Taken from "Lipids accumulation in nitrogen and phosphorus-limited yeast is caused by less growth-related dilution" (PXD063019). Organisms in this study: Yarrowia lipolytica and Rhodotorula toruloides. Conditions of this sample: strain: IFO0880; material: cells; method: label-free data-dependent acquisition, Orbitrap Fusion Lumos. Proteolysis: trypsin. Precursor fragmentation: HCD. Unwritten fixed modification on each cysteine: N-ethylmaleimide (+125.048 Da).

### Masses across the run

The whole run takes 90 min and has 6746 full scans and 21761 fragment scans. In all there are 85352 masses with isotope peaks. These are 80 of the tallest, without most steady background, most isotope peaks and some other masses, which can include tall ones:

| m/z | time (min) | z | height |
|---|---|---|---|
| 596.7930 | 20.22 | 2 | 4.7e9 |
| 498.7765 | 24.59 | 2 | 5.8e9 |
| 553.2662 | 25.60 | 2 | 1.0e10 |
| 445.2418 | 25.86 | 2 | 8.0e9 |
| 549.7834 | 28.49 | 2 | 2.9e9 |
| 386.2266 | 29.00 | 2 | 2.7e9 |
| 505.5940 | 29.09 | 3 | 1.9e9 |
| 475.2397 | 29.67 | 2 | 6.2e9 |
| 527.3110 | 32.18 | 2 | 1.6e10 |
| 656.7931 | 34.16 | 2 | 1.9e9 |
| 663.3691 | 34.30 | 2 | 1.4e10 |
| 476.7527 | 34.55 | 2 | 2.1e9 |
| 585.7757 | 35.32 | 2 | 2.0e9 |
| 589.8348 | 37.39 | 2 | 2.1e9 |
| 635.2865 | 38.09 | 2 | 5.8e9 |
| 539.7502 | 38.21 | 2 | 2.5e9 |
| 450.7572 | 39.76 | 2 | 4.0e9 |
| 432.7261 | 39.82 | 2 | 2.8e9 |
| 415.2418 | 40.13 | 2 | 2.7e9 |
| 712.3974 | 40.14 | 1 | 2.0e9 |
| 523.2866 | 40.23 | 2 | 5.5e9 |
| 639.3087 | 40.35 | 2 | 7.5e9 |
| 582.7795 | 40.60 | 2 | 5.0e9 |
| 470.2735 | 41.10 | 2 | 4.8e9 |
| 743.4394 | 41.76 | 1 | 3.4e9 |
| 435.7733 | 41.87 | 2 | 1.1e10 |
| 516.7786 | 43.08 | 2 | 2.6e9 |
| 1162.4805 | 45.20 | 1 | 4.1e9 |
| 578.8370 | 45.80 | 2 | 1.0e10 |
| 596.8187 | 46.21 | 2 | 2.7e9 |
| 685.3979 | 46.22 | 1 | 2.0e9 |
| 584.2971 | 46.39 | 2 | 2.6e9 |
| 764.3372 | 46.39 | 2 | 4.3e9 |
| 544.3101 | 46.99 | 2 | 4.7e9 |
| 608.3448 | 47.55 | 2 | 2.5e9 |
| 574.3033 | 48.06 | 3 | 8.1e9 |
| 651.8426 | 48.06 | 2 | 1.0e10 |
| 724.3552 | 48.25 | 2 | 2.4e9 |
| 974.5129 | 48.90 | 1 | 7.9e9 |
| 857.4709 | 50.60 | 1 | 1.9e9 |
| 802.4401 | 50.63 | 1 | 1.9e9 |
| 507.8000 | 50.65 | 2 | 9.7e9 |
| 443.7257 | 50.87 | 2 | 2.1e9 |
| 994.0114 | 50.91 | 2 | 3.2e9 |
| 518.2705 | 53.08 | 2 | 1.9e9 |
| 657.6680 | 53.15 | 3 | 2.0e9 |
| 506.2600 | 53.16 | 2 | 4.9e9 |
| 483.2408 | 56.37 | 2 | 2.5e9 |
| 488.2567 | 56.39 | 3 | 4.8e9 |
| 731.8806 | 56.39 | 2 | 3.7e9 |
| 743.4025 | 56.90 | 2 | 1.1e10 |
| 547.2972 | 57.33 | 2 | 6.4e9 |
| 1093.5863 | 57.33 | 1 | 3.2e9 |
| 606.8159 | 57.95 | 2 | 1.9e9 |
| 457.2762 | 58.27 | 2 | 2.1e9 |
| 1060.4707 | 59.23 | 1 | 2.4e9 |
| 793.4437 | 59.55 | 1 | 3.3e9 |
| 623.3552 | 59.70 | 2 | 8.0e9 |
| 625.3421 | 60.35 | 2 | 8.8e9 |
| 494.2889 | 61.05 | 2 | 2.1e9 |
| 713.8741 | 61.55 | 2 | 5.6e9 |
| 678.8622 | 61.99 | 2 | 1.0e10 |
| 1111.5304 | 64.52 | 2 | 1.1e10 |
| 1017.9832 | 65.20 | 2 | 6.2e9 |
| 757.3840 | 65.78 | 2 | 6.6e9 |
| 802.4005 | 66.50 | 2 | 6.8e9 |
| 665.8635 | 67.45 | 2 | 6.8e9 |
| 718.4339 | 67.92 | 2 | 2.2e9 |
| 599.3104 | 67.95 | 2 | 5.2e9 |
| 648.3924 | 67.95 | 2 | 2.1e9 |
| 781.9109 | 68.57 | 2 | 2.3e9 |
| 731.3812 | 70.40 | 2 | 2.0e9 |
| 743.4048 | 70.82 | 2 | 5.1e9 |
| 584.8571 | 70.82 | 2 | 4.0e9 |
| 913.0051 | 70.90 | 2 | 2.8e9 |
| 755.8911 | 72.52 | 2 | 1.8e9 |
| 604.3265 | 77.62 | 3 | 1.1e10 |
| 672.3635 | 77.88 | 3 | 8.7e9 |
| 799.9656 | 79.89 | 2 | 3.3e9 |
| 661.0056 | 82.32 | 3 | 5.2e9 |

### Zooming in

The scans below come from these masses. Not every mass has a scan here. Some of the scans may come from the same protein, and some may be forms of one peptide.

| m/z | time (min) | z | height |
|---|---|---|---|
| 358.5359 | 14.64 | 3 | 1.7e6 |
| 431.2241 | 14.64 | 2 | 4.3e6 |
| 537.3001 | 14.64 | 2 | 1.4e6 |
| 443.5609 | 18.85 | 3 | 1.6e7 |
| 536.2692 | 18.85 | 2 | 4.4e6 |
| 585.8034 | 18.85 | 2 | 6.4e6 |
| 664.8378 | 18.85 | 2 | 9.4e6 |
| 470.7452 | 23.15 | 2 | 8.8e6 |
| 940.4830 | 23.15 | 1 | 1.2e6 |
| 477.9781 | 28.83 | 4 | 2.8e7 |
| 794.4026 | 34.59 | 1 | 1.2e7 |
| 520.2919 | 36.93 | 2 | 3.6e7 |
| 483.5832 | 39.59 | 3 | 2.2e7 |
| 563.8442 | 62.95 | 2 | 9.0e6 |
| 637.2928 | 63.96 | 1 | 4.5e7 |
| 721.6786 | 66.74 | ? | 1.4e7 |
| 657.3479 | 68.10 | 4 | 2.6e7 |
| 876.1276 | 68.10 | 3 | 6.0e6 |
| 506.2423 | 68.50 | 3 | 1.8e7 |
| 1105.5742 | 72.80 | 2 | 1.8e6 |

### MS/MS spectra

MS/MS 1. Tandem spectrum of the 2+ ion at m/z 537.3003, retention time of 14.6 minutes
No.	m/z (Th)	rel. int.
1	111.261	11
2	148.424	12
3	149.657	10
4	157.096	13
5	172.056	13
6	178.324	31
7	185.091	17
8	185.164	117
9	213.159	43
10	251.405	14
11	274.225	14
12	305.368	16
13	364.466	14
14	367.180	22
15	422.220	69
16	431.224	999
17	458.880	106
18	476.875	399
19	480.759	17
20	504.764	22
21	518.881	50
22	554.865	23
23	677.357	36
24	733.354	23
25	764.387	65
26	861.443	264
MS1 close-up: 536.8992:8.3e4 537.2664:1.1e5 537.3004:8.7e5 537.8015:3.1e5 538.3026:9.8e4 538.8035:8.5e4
Fragment assignments: y6 at 677.357, y7 at 764.387, y8 at 861.443, y8++ at 431.224, y9++ at 480.759, b2 at 213.159, y8-H2O++ at 422.220, a2 at 185.164, int. PS-CO at 157.096, int. PS at 185.091
Sequence: LVPSGTSERK
Confidence: high

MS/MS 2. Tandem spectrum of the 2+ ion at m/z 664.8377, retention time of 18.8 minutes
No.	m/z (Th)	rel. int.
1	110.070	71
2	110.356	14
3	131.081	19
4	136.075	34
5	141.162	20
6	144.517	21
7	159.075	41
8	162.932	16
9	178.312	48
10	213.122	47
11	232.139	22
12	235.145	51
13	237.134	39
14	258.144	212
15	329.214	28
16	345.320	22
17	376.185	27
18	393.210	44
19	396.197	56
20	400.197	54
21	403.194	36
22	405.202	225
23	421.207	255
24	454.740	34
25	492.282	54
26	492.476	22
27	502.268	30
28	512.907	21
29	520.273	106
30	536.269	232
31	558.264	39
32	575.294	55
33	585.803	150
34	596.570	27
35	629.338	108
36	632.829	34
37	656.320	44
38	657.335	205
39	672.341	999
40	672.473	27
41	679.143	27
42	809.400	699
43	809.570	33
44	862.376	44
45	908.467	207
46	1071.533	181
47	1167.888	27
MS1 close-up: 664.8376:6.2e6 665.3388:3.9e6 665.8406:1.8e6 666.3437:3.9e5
Fragment assignments: y2 at 232.139, y5 at 575.294, y6 at 672.341, y7 at 809.400, y7++ at 405.202, y8 at 908.467, y8++ at 454.740, y9 at 1071.533, y9++ at 536.269, y10++ at 585.803, b2 at 159.075, b3 at 258.144, b4 at 421.207, b5 at 520.273, b6 at 657.335, y5-NH3 at 558.264, y7-H2O++ at 396.197, b4-H2O at 403.194, b5-H2O at 502.268, a2 at 131.081, a4 at 393.210, a5 at 492.282, a6 at 629.338, precursor-NH3++ at 656.320, int. VH at 237.134, int. YVH at 400.197, Imm-H at 110.070, Imm-Y at 136.075
Sequence: SAVYVHPSQQGR
Confidence: very high

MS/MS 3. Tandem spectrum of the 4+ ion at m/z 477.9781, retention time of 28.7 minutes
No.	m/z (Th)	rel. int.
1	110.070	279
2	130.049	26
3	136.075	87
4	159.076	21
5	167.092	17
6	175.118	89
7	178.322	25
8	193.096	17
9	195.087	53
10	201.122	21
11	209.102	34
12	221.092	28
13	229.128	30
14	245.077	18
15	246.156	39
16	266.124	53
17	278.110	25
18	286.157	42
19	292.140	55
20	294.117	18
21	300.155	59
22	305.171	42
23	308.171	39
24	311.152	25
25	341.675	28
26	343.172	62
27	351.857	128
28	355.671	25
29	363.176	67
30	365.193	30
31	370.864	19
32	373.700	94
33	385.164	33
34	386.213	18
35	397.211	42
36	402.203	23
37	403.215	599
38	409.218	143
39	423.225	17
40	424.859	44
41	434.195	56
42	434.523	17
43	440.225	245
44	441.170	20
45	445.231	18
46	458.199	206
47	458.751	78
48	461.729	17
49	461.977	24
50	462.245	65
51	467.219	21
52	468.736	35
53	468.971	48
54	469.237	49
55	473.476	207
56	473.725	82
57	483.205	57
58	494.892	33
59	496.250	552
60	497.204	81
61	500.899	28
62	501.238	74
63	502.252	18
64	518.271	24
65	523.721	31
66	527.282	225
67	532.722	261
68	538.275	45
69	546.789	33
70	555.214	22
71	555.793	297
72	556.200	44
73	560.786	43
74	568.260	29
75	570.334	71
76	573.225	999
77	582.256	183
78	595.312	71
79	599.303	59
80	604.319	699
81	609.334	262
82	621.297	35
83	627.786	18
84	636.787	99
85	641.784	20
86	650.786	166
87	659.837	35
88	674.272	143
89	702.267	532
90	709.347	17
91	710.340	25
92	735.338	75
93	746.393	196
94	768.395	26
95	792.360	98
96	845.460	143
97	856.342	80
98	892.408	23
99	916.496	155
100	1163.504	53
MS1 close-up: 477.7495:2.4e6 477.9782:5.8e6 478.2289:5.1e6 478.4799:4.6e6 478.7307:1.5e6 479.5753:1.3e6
Fragment assignments: y1 at 175.118, y2 at 246.156, y3 at 409.218, y4 at 496.250, y5 at 609.334, y5++ at 305.171, y6 at 746.393, y6++ at 373.700, y7 at 845.460, y8 at 916.496, y8++ at 458.751, y9++ at 527.282, y9+++ at 351.857, y10++ at 555.793, y10+++ at 370.864, y11++ at 604.319, y11+++ at 403.215, b3 at 343.172, b4 at 458.199, b5 at 573.225, b6 at 702.267, b8 at 856.342, b9++ at 497.204, b10++ at 532.722, b11 at 1163.504, b11++ at 582.256, b12++ at 650.786, b12+++ at 434.195, b14+++ at 500.899, y2-NH3 at 229.128, y9-H2O++ at 518.271, y10-H2O++ at 546.789, y11-H2O++ at 595.312, y12-H2O++ at 659.837, b4-NH3 at 441.170, b4-NH3++ at 221.092, b5-H2O at 555.214, b5-NH3 at 556.200, b5-H2O++ at 278.110, b10-H2O++ at 523.721, b12-H2O++ at 641.784, a6 at 674.272, precursor-H2O++++ at 473.476, precursor-NH3++++ at 473.725, int. GH-CO at 167.092, int. GH at 195.087, int. LS at 201.122, int. HA at 209.102, int. ED at 245.077, int. GHA at 266.124, int. PGH at 292.140, int. HAV at 308.171, int. PGHA at 363.176, int. GHAV at 365.193, int. HAVH at 445.231, int. PGHAV at 462.245, int. PGHAVH at 599.303, Imm-H at 110.070, Imm-Y at 136.075
Sequence: RGEDDEPGHAVHLSYAR
Confidence: very high

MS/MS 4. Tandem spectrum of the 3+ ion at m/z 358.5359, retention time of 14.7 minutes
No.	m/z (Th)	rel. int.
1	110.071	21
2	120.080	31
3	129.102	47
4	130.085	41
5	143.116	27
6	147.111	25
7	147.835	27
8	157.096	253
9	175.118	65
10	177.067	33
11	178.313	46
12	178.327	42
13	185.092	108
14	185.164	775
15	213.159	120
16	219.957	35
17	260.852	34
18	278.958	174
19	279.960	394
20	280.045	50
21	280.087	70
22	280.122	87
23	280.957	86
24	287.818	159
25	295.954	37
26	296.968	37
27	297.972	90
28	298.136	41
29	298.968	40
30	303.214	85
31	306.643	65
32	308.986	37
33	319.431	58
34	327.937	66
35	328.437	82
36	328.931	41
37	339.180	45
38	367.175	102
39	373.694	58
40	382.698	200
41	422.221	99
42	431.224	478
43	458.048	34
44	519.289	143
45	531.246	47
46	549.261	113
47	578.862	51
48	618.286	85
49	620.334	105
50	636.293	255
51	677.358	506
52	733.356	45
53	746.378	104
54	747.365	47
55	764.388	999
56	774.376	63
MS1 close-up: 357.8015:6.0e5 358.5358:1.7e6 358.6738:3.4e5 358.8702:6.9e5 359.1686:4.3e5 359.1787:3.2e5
The same neutral mass as scan 1, in a different charge state and at about the same time. Shared peaks include that scan's b2, y6, y7 and y8++.
Fragment assignments: y1 at 147.111, y2 at 303.214, y4 at 519.289, y5 at 620.334, y6 at 677.358, y6++ at 339.180, y7 at 764.388, y7++ at 382.698, y8++ at 431.224, y8+++ at 287.818, b2 at 213.159, y1-H2O at 129.102, y1-NH3 at 130.085, y7-H2O at 746.378, y7-NH3 at 747.365, y7-H2O++ at 373.694, y8-H2O++ at 422.221, a2 at 185.164, int. PS-CO at 157.096, int. PS at 185.092
Sequence: LVPSGTSERK
Confidence: very high

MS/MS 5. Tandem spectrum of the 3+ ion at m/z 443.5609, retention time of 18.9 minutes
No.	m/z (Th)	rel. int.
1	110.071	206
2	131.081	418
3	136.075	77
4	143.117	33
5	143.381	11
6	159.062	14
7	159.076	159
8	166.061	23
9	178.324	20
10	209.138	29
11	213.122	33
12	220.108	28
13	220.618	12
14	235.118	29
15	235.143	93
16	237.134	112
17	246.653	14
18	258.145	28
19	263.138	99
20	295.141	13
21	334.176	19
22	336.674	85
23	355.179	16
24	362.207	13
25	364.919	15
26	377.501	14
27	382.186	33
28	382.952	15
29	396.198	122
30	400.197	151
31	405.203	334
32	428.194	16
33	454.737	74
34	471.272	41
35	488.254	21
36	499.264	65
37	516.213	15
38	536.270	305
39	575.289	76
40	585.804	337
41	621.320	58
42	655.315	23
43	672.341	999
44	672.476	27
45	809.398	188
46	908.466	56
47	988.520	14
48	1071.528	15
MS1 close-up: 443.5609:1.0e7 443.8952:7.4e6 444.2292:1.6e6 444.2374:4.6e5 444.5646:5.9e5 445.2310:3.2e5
Same neutral mass as scan 2, in a different charge state and at about the same time. Shared peaks include that scan's y6, y7, y7++, y8, y8++, y9, y9++ and y10++.
Fragment assignments: y4 at 488.254, y5 at 575.289, y6 at 672.341, y6++ at 336.674, y7 at 809.398, y7++ at 405.203, y8 at 908.466, y8++ at 454.737, y9 at 1071.528, y9++ at 536.270, y10++ at 585.804, y11++ at 621.320, b2 at 159.076, b3 at 258.145, y6-NH3 at 655.315, y7-H2O++ at 396.198, a2 at 131.081, int. VH-CO at 209.138, int. HP at 235.118, int. VY-CO at 235.143, int. VH at 237.134, int. VY at 263.138, int. AVY at 334.176, int. VYV at 362.207, int. YVH at 400.197, int. VYVH at 499.264, Imm-H at 110.071, Imm-Y at 136.075
Sequence: SAVYVHPSQQGR
Confidence: very high

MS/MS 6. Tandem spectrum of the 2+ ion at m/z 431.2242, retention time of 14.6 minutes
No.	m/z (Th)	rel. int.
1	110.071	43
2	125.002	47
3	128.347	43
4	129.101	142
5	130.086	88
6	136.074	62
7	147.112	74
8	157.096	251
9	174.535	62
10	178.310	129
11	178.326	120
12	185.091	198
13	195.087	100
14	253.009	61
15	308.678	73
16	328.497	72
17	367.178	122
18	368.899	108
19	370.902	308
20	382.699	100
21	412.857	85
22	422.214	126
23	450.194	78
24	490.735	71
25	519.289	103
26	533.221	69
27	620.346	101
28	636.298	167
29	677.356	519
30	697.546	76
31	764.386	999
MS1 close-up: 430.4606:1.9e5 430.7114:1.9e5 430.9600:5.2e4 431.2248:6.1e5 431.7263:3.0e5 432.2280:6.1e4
Compared with scan 4, this peptide measures about 212.15 Da lighter. The two peak together, so the shorter may have broken off the longer in the ion source. The peaks in common include that scan's y1, y4, y5, y6, y7 and y7++.
Fragment assignments: y1 at 147.112, y4 at 519.289, y5 at 620.346, y6 at 677.356, y7 at 764.386, y7++ at 382.699, b2 at 185.091, y1-H2O at 129.101, y1-NH3 at 130.086, a2 at 157.096, precursor-H2O++ at 422.214
Sequence: PSGTSERK
Confidence: very high

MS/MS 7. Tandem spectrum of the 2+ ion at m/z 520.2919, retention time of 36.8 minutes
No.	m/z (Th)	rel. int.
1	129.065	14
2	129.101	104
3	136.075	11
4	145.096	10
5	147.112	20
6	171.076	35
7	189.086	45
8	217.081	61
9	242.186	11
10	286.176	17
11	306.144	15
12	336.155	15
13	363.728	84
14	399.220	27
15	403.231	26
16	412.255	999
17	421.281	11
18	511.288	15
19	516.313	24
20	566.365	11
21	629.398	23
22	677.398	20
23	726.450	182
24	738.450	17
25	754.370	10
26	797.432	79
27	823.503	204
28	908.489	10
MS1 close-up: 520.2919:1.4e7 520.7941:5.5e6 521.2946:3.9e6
Fragment assignments: y1 at 147.112, y4 at 403.231, y5 at 516.313, y6 at 629.398, y7 at 726.450, y7++ at 363.728, y8 at 823.503, y8++ at 412.255, b2 at 217.081, y1-H2O at 129.101, a2 at 189.086, precursor-H2O++ at 511.288, int. AG at 129.065, int. PPLI at 421.281
Sequence: TDPPLIAGQK
Confidence: very high

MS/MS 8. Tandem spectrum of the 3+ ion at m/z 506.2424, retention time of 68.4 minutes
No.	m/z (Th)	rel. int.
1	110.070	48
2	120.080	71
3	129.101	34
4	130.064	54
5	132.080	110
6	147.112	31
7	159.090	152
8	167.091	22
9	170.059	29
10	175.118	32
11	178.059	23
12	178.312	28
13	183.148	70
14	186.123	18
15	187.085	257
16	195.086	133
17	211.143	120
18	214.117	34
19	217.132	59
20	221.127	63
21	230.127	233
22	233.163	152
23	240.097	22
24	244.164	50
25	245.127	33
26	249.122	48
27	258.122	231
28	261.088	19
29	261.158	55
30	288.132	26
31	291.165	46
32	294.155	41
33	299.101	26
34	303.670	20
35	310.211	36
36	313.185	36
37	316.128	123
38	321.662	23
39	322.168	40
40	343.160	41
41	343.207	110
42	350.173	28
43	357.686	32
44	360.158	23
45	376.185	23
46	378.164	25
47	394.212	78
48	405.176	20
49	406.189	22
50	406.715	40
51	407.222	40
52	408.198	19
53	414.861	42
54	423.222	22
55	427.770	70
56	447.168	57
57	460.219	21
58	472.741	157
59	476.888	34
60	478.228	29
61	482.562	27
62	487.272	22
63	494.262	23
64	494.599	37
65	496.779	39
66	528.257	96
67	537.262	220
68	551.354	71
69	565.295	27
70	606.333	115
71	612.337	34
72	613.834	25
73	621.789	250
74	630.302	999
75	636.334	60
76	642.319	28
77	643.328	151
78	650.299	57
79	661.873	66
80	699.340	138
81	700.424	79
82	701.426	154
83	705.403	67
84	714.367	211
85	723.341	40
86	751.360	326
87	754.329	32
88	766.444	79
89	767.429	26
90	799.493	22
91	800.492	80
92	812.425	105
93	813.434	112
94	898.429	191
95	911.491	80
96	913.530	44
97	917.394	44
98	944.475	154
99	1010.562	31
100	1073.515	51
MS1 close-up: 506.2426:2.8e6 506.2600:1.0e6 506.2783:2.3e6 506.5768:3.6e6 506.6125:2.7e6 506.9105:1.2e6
Fragment assignments: y1 at 175.118, y3 at 343.207, y5 at 643.328, y5++ at 322.168, y6 at 714.367, y6++ at 357.686, y7 at 813.434, y7++ at 407.222, y8 at 944.475, y8++ at 472.741, y9 at 1073.515, y9++ at 537.262, y10++ at 630.302, y11++ at 723.341, y11+++ at 482.562, b2 at 258.122, y4-NH3++ at 245.127, y9-H2O++ at 528.257, y10-NH3++ at 621.789, a2 at 230.127, int. EM at 261.088, int. WE-CO at 288.132, int. WE at 316.128, int. EMV at 360.158, int. WEM at 447.168, Imm-H at 110.070, Imm-W at 159.090
Sequence: AWWEMVAHYPAR
Confidence: very high
Likely interfering peptide: GHVNVVVIGHVDSGK (3+, m/z 506.28): y1 at 147.112, b2 at 195.086, y3 at 291.165, b3 at 294.155, y4 at 406.189, b4 at 408.198, b6 at 606.333, y6 at 642.319, y7 at 699.340, b7 at 705.403, y8 at 812.425, y9 at 911.491, y10 at 1010.562

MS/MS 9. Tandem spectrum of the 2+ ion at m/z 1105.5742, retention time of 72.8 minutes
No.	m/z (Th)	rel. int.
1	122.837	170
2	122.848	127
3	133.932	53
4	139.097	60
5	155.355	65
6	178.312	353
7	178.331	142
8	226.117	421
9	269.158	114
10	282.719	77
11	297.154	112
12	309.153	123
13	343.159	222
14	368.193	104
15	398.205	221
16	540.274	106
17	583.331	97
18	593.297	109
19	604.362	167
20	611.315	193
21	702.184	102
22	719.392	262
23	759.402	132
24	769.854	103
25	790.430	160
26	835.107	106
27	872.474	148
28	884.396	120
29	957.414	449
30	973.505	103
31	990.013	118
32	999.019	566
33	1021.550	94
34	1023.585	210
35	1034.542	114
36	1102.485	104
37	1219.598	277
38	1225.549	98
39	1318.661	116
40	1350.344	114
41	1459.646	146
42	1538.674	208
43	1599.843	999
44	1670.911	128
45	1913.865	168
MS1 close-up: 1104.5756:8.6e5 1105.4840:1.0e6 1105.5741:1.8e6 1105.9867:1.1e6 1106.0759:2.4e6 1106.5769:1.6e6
Fragment assignments: none made
Sequence: no reliable match

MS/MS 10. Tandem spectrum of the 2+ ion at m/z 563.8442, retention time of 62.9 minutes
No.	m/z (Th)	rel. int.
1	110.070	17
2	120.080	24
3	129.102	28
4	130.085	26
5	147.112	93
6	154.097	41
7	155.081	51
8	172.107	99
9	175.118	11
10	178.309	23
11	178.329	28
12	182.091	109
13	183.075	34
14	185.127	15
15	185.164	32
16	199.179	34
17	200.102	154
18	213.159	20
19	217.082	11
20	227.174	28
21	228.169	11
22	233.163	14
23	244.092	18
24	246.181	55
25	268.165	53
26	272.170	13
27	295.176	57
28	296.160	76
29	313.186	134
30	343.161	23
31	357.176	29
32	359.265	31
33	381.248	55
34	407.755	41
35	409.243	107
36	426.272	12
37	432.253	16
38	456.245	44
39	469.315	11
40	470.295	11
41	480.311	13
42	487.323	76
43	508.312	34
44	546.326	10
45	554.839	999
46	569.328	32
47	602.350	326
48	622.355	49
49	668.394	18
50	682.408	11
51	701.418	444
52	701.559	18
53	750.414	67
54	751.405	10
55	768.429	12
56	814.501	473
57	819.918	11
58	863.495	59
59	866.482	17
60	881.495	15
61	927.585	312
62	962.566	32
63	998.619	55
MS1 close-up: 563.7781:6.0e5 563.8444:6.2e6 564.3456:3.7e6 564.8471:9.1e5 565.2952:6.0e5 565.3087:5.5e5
Fragment assignments: y1 at 147.112, y2 at 246.181, y3 at 359.265, y4 at 487.323, y5 at 602.350, y6 at 701.418, y7 at 814.501, y7++ at 407.755, y8 at 927.585, y9 at 998.619, b2 at 200.102, b3 at 313.186, b4 at 426.272, b7 at 768.429, y1-H2O at 129.102, y1-NH3 at 130.085, y2-H2O at 228.169, y4-H2O at 469.315, y4-NH3 at 470.295, b2-H2O at 182.091, b2-NH3 at 183.075, b3-H2O at 295.176, b3-NH3 at 296.160, b4-NH3 at 409.243, b5-NH3 at 508.312, b6-H2O at 622.355, b7-H2O at 750.414, b8-H2O at 863.495, b9-H2O at 962.566, a2 at 172.107, precursor-H2O++ at 554.839, int. AI at 185.127, int. LV-CO at 185.164, int. IL-CO at 199.179, int. LV at 213.159, int. IL at 227.174, int. DQ at 244.092, int. VDQ at 343.161, int. DQL at 357.176, int. LVDQ at 456.245
Sequence: QAILVDQLVK
Confidence: very high

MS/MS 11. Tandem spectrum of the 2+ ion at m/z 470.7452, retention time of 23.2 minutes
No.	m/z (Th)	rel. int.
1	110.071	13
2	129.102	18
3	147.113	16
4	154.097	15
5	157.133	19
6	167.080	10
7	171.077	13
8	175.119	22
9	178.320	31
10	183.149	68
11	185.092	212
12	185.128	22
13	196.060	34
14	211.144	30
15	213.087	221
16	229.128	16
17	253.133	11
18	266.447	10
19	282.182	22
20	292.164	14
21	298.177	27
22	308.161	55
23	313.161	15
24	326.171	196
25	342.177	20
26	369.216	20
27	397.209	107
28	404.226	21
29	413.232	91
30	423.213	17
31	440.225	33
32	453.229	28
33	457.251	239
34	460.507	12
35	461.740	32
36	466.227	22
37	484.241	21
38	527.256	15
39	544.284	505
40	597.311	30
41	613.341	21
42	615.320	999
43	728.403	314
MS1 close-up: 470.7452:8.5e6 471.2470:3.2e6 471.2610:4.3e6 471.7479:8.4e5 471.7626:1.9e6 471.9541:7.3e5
Fragment assignments: y1 at 175.119, y4 at 457.251, y4++ at 229.128, y5 at 544.284, y6 at 615.320, y6++ at 308.161, y7 at 728.403, y8++ at 413.232, b2 at 213.087, b3 at 326.171, b4 at 397.209, b5 at 484.241, y4-NH3 at 440.225, y5-NH3 at 527.256, y6-H2O at 597.311, y8-H2O++ at 404.226, b5-H2O at 466.227, a2 at 185.092, a3 at 298.177, a4 at 369.216, precursor-H2O++ at 461.740, int. IA-CO at 157.133, int. PI-CO at 183.149, int. IA at 185.128, int. PI at 211.144, int. PIA at 282.182
Sequence: DPIASPNAR
Confidence: very high

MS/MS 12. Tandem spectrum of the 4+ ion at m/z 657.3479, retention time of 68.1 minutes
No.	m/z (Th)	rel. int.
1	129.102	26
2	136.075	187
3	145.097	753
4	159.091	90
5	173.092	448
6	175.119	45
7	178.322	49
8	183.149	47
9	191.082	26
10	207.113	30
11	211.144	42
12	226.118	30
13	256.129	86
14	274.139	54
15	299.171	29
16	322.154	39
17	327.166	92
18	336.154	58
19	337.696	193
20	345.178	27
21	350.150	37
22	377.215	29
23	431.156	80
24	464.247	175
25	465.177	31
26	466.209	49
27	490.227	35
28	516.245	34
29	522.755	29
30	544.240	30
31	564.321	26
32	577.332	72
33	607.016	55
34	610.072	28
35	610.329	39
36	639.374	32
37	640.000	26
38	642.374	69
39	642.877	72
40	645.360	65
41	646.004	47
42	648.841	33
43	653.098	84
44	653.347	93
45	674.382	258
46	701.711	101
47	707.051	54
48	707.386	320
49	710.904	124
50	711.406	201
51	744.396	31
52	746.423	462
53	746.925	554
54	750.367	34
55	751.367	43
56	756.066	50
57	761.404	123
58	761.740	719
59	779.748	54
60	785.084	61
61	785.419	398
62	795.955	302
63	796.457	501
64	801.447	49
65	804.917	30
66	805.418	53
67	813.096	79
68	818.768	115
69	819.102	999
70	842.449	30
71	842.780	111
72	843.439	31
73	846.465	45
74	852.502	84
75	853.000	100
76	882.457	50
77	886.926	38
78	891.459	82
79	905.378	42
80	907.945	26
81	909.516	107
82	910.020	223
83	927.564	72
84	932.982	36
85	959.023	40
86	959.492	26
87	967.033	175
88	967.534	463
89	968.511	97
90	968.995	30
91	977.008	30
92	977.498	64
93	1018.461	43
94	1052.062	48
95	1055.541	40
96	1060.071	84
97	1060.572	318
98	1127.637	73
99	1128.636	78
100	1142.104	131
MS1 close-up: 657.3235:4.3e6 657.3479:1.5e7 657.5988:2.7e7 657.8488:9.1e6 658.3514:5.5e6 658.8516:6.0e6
Fragment assignments: y1 at 175.119, y3 at 377.215, y4 at 464.247, y5 at 577.332, y6 at 674.382, y6++ at 337.696, y8 at 846.465, y11 at 1127.637, y11++ at 564.321, y12++ at 642.374, y13++ at 710.904, y14++ at 746.423, y15++ at 795.955, y16++ at 852.502, y17++ at 909.516, y18++ at 967.033, y19++ at 1060.071, y19+++ at 707.051, y20+++ at 761.404, y21+++ at 785.084, y22+++ at 818.768, y23+++ at 842.449, b2 at 173.092, b3 at 274.139, b4 at 345.178, b13++ at 750.367, b18++ at 977.008, b3-H2O at 256.129, b4-H2O at 327.166, b5-H2O at 490.227, b8-H2O at 905.378, b9-H2O at 1018.461, a2 at 145.097, precursor-NH3++++ at 653.098, int. TAY at 336.154, int. YWD at 465.177, Imm-Y at 136.075, Imm-W at 159.091, y12++ isotope at 642.877, precursor-NH3++++ isotope at 653.347, y13++ isotope at 711.406, y14++ isotope at 746.925, y15++ isotope at 796.457, y16++ isotope at 853.000, y17++ isotope at 910.020, y11 isotope at 1128.636
Sequence: TATAYWDNLVAHRPLATAPLSTTR
Confidence: very high

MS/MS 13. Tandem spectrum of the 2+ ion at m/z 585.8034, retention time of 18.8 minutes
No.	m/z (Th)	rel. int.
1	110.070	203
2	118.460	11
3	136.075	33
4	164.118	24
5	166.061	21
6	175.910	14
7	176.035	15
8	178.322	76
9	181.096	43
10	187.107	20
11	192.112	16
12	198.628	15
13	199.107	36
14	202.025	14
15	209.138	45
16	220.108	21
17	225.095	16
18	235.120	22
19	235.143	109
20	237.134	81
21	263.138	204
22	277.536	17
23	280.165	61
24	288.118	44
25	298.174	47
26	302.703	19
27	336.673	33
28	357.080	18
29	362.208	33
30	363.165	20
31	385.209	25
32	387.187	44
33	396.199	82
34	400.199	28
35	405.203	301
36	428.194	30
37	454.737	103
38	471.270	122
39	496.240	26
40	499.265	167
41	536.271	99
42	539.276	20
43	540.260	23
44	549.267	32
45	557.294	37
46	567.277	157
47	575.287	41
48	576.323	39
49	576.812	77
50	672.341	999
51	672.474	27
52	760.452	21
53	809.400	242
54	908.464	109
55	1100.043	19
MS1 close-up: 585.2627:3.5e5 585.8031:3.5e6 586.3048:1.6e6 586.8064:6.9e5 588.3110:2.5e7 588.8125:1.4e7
Against scan 2, the neutral mass is about 158.07 Da lighter. The two peak together, so the shorter may have broken off the longer in the ion source. The peaks in common include that scan's y5, y6, y7, y7++, y8, y8++ and y9++. Shifted by that mass: that scan's b4 to 263.138 (b2 here), b5 to 362.208 (b3 here), b6 to 499.265 (b4 here).
Fragment assignments: y5 at 575.287, y6 at 672.341, y6++ at 336.673, y7 at 809.400, y7++ at 405.203, y8 at 908.464, y8++ at 454.737, y9++ at 536.271, b2 at 263.138, b3 at 362.208, b4 at 499.265, y7-H2O++ at 396.199, a2 at 235.143, a4 at 471.270, int. VH-CO at 209.138, int. HP at 235.120, int. VH at 237.134, int. YVH at 400.199, Imm-H at 110.070, Imm-Y at 136.075
Sequence: VYVHPSQQGR
Confidence: very high

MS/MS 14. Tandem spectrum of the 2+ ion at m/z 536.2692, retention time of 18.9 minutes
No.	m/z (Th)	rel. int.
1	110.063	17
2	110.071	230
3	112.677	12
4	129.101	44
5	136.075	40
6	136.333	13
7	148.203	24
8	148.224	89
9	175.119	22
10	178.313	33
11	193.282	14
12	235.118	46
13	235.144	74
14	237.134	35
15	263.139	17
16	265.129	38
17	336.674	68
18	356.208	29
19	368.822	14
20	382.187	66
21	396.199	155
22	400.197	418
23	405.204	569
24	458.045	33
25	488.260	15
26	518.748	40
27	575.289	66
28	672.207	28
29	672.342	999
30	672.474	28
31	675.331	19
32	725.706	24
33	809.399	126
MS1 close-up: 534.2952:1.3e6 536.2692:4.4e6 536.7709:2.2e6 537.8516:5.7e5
Compared with scan 13, this peptide measures about 99.07 Da lighter. The two peak together, so the shorter may have broken off the longer in the ion source. The peaks in common include that scan's y5, y6, y6++, y7 and y7++. Moved by the same mass: that scan's b3 to 263.139 (b2 here), b4 to 400.197 (b3 here).
Fragment assignments: y1 at 175.119, y4 at 488.260, y5 at 575.289, y6 at 672.342, y6++ at 336.674, y7 at 809.399, y7++ at 405.204, b2 at 263.139, b3 at 400.197, y7-H2O++ at 396.199, b3-H2O at 382.187, a2 at 235.144, int. HP at 235.118, int. VH at 237.134, Imm-H at 110.071, Imm-Y at 136.075
Sequence: YVHPSQQGR
Confidence: very high

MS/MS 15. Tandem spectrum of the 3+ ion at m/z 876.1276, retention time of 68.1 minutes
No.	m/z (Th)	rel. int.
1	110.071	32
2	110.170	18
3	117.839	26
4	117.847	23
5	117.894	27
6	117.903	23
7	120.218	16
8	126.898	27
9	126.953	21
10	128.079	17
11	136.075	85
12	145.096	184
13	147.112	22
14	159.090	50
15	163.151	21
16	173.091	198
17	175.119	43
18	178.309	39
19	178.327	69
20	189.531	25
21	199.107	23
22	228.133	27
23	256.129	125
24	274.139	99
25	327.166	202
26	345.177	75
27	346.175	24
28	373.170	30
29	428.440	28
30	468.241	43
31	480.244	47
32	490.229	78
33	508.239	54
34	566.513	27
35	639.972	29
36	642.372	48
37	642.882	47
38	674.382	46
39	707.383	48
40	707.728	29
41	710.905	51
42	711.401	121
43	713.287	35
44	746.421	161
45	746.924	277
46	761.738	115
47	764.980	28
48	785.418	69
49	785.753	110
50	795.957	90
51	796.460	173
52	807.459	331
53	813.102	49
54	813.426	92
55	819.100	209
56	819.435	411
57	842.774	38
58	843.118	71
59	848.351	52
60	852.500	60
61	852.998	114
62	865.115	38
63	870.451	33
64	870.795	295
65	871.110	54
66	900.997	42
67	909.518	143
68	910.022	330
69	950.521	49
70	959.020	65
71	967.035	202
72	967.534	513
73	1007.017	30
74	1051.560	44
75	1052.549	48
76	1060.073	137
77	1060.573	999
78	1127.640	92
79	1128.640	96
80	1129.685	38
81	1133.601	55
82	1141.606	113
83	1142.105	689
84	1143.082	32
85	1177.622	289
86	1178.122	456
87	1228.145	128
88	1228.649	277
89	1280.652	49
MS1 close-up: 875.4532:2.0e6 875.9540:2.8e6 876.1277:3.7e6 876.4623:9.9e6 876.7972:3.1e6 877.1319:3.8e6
The same neutral mass as scan 12, at another charge and at about the same time. Recurring here: scan 12's y12++, y13++, y14++, y15++, y16++, y17++, y18++ and y19++.
Fragment assignments: y1 at 175.119, y6 at 674.382, y11 at 1127.640, y12++ at 642.372, y13++ at 710.905, y14++ at 746.421, y15++ at 795.957, y16++ at 852.500, y17++ at 909.518, y18++ at 967.035, y19++ at 1060.073, y20++ at 1141.606, b2 at 173.091, b3 at 274.139, b4 at 345.177, b5 at 508.239, y19-NH3++ at 1051.560, b3-H2O at 256.129, b4-H2O at 327.166, b5-H2O at 490.229, a2 at 145.096, a5 at 480.244, precursor-NH3+++ at 870.451, Imm-H at 110.071, Imm-Y at 136.075, Imm-W at 159.090, y14++ isotope at 746.924, y15++ isotope at 796.460, y16++ isotope at 852.998, y11 isotope at 1128.640
Sequence: TATAYWDNLVAHRPLATAPLSTTR
Confidence: very high

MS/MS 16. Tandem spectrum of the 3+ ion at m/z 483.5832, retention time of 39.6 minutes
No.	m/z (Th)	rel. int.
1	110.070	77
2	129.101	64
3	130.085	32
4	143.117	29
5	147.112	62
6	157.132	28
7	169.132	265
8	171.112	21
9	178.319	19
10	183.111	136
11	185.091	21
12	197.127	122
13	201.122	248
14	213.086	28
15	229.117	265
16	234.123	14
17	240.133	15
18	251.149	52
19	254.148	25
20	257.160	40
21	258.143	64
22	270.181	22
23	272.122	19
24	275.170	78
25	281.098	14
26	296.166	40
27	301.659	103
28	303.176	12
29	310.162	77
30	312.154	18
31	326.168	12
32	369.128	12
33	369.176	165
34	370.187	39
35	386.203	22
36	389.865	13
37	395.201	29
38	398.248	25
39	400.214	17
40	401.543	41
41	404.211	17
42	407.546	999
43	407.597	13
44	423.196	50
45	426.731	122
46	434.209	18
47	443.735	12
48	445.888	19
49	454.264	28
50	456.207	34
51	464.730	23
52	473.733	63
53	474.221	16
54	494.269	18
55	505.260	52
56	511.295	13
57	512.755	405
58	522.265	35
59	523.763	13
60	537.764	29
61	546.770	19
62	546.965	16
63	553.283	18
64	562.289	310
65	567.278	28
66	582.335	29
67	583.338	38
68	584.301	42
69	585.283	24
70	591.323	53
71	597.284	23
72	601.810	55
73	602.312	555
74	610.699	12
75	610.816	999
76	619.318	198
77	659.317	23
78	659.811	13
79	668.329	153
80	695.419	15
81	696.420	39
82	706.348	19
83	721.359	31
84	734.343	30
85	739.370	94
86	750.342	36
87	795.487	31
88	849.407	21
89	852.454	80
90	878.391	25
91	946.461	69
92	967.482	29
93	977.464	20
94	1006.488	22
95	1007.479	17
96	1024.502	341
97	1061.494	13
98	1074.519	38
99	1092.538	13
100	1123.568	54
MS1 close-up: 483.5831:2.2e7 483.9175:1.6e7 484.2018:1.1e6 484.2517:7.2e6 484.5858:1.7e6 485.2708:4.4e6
Fragment assignments: y8 at 852.454, y9 at 967.482, y10 at 1123.568, y10++ at 562.289, y11++ at 610.816, y11+++ at 407.546, y12+++ at 445.888, b2 at 229.117, b3 at 326.168, b5 at 597.284, b6 at 668.329, b12++ at 659.317, y10-H2O++ at 553.283, y11-H2O++ at 601.810, y11-NH3++ at 602.312, y12-NH3++ at 659.811, a2 at 201.122
Sequence: LDPRDALSTQGYL
Confidence: moderate

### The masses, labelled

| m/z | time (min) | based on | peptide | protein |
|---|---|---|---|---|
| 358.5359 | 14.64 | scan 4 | LVPSGTSERK | Uncharacterized protein (A0A0K3CP54) |
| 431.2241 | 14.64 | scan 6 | PSGTSERK | Uncharacterized protein (A0A0K3CP54) |
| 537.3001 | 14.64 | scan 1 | LVPSGTSERK | Uncharacterized protein (A0A0K3CP54) |
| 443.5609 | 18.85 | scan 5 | SAVYVHPSQQGR | GTPase-activating protein gyp7 (A0A0K3CAK5) |
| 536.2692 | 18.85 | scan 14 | YVHPSQQGR | GTPase-activating protein gyp7 (A0A0K3CAK5) |
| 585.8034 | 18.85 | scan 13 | VYVHPSQQGR | GTPase-activating protein gyp7 (A0A0K3CAK5) |
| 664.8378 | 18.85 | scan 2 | SAVYVHPSQQGR | GTPase-activating protein gyp7 (A0A0K3CAK5) |
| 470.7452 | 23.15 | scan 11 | DPIASPNAR | J domain-containing protein (A0A2T0A7I9) |
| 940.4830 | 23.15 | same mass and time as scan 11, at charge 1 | DPIASPNAR | J domain-containing protein (A0A2T0A7I9) |
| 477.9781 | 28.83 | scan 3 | RGEDDEPGHAVHLSYAR | Uncharacterized protein (A0A0K3CP54) |
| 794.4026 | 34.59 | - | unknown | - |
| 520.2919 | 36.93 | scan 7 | TDPPLIAGQK | Uncharacterized protein (A0A0K3CP54) |
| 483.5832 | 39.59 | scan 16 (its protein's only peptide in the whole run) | LDPRDALSTQGYL (uncertain) | BY PROTMAP: gi|342319338|gb|EGU11287.1| Alpha-ketoglutarate-dependent sulfonate dioxygenase [Rhodotorula glutinis ATCC 204091] (A0A0K3CB48), if the peptide is right (rests on one peptide) |
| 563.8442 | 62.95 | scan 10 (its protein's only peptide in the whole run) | QAILVDQLVK | BY PROTMAP: gi|472584969|gb|EMS22544.1| transcription initiation factor TFIIE subunit alpha [Rhodosporidium toruloides NP11] gi|647400895|emb|CDR46750.1| RHTO0S13e00958g1_1 [Rhodosporidium toruloides] (A0A0K3CRT1) (rests on one peptide) |
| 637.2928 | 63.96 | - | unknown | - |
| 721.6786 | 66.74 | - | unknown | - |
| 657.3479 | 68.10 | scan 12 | TATAYWDNLVAHRPLATAPLSTTR | Uncharacterized protein (A0A0K3CP54) |
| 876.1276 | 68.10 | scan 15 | TATAYWDNLVAHRPLATAPLSTTR | Uncharacterized protein (A0A0K3CP54) |
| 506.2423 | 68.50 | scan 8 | AWWEMVAHYPAR | Uncharacterized protein (A0A0K3CP54) |
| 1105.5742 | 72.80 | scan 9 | unknown | - |

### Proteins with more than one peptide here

- Scans 1, 3, 4, 6, 7, 8, 12 and 15: 6 peptides of Uncharacterized protein (FGENESH: predicted gene_17.113, A0A0K3CP54). These scans cover residues 486-509, 606-617, 704-713, 717-733 and 820-829 of its 991 residues.
- Scans 2, 5, 13 and 14: 3 peptides of GTPase-activating protein gyp7 (FGENESH: predicted gene_3.215, A0A0K3CAK5). These scans cover residues 98-109 of its 918 residues.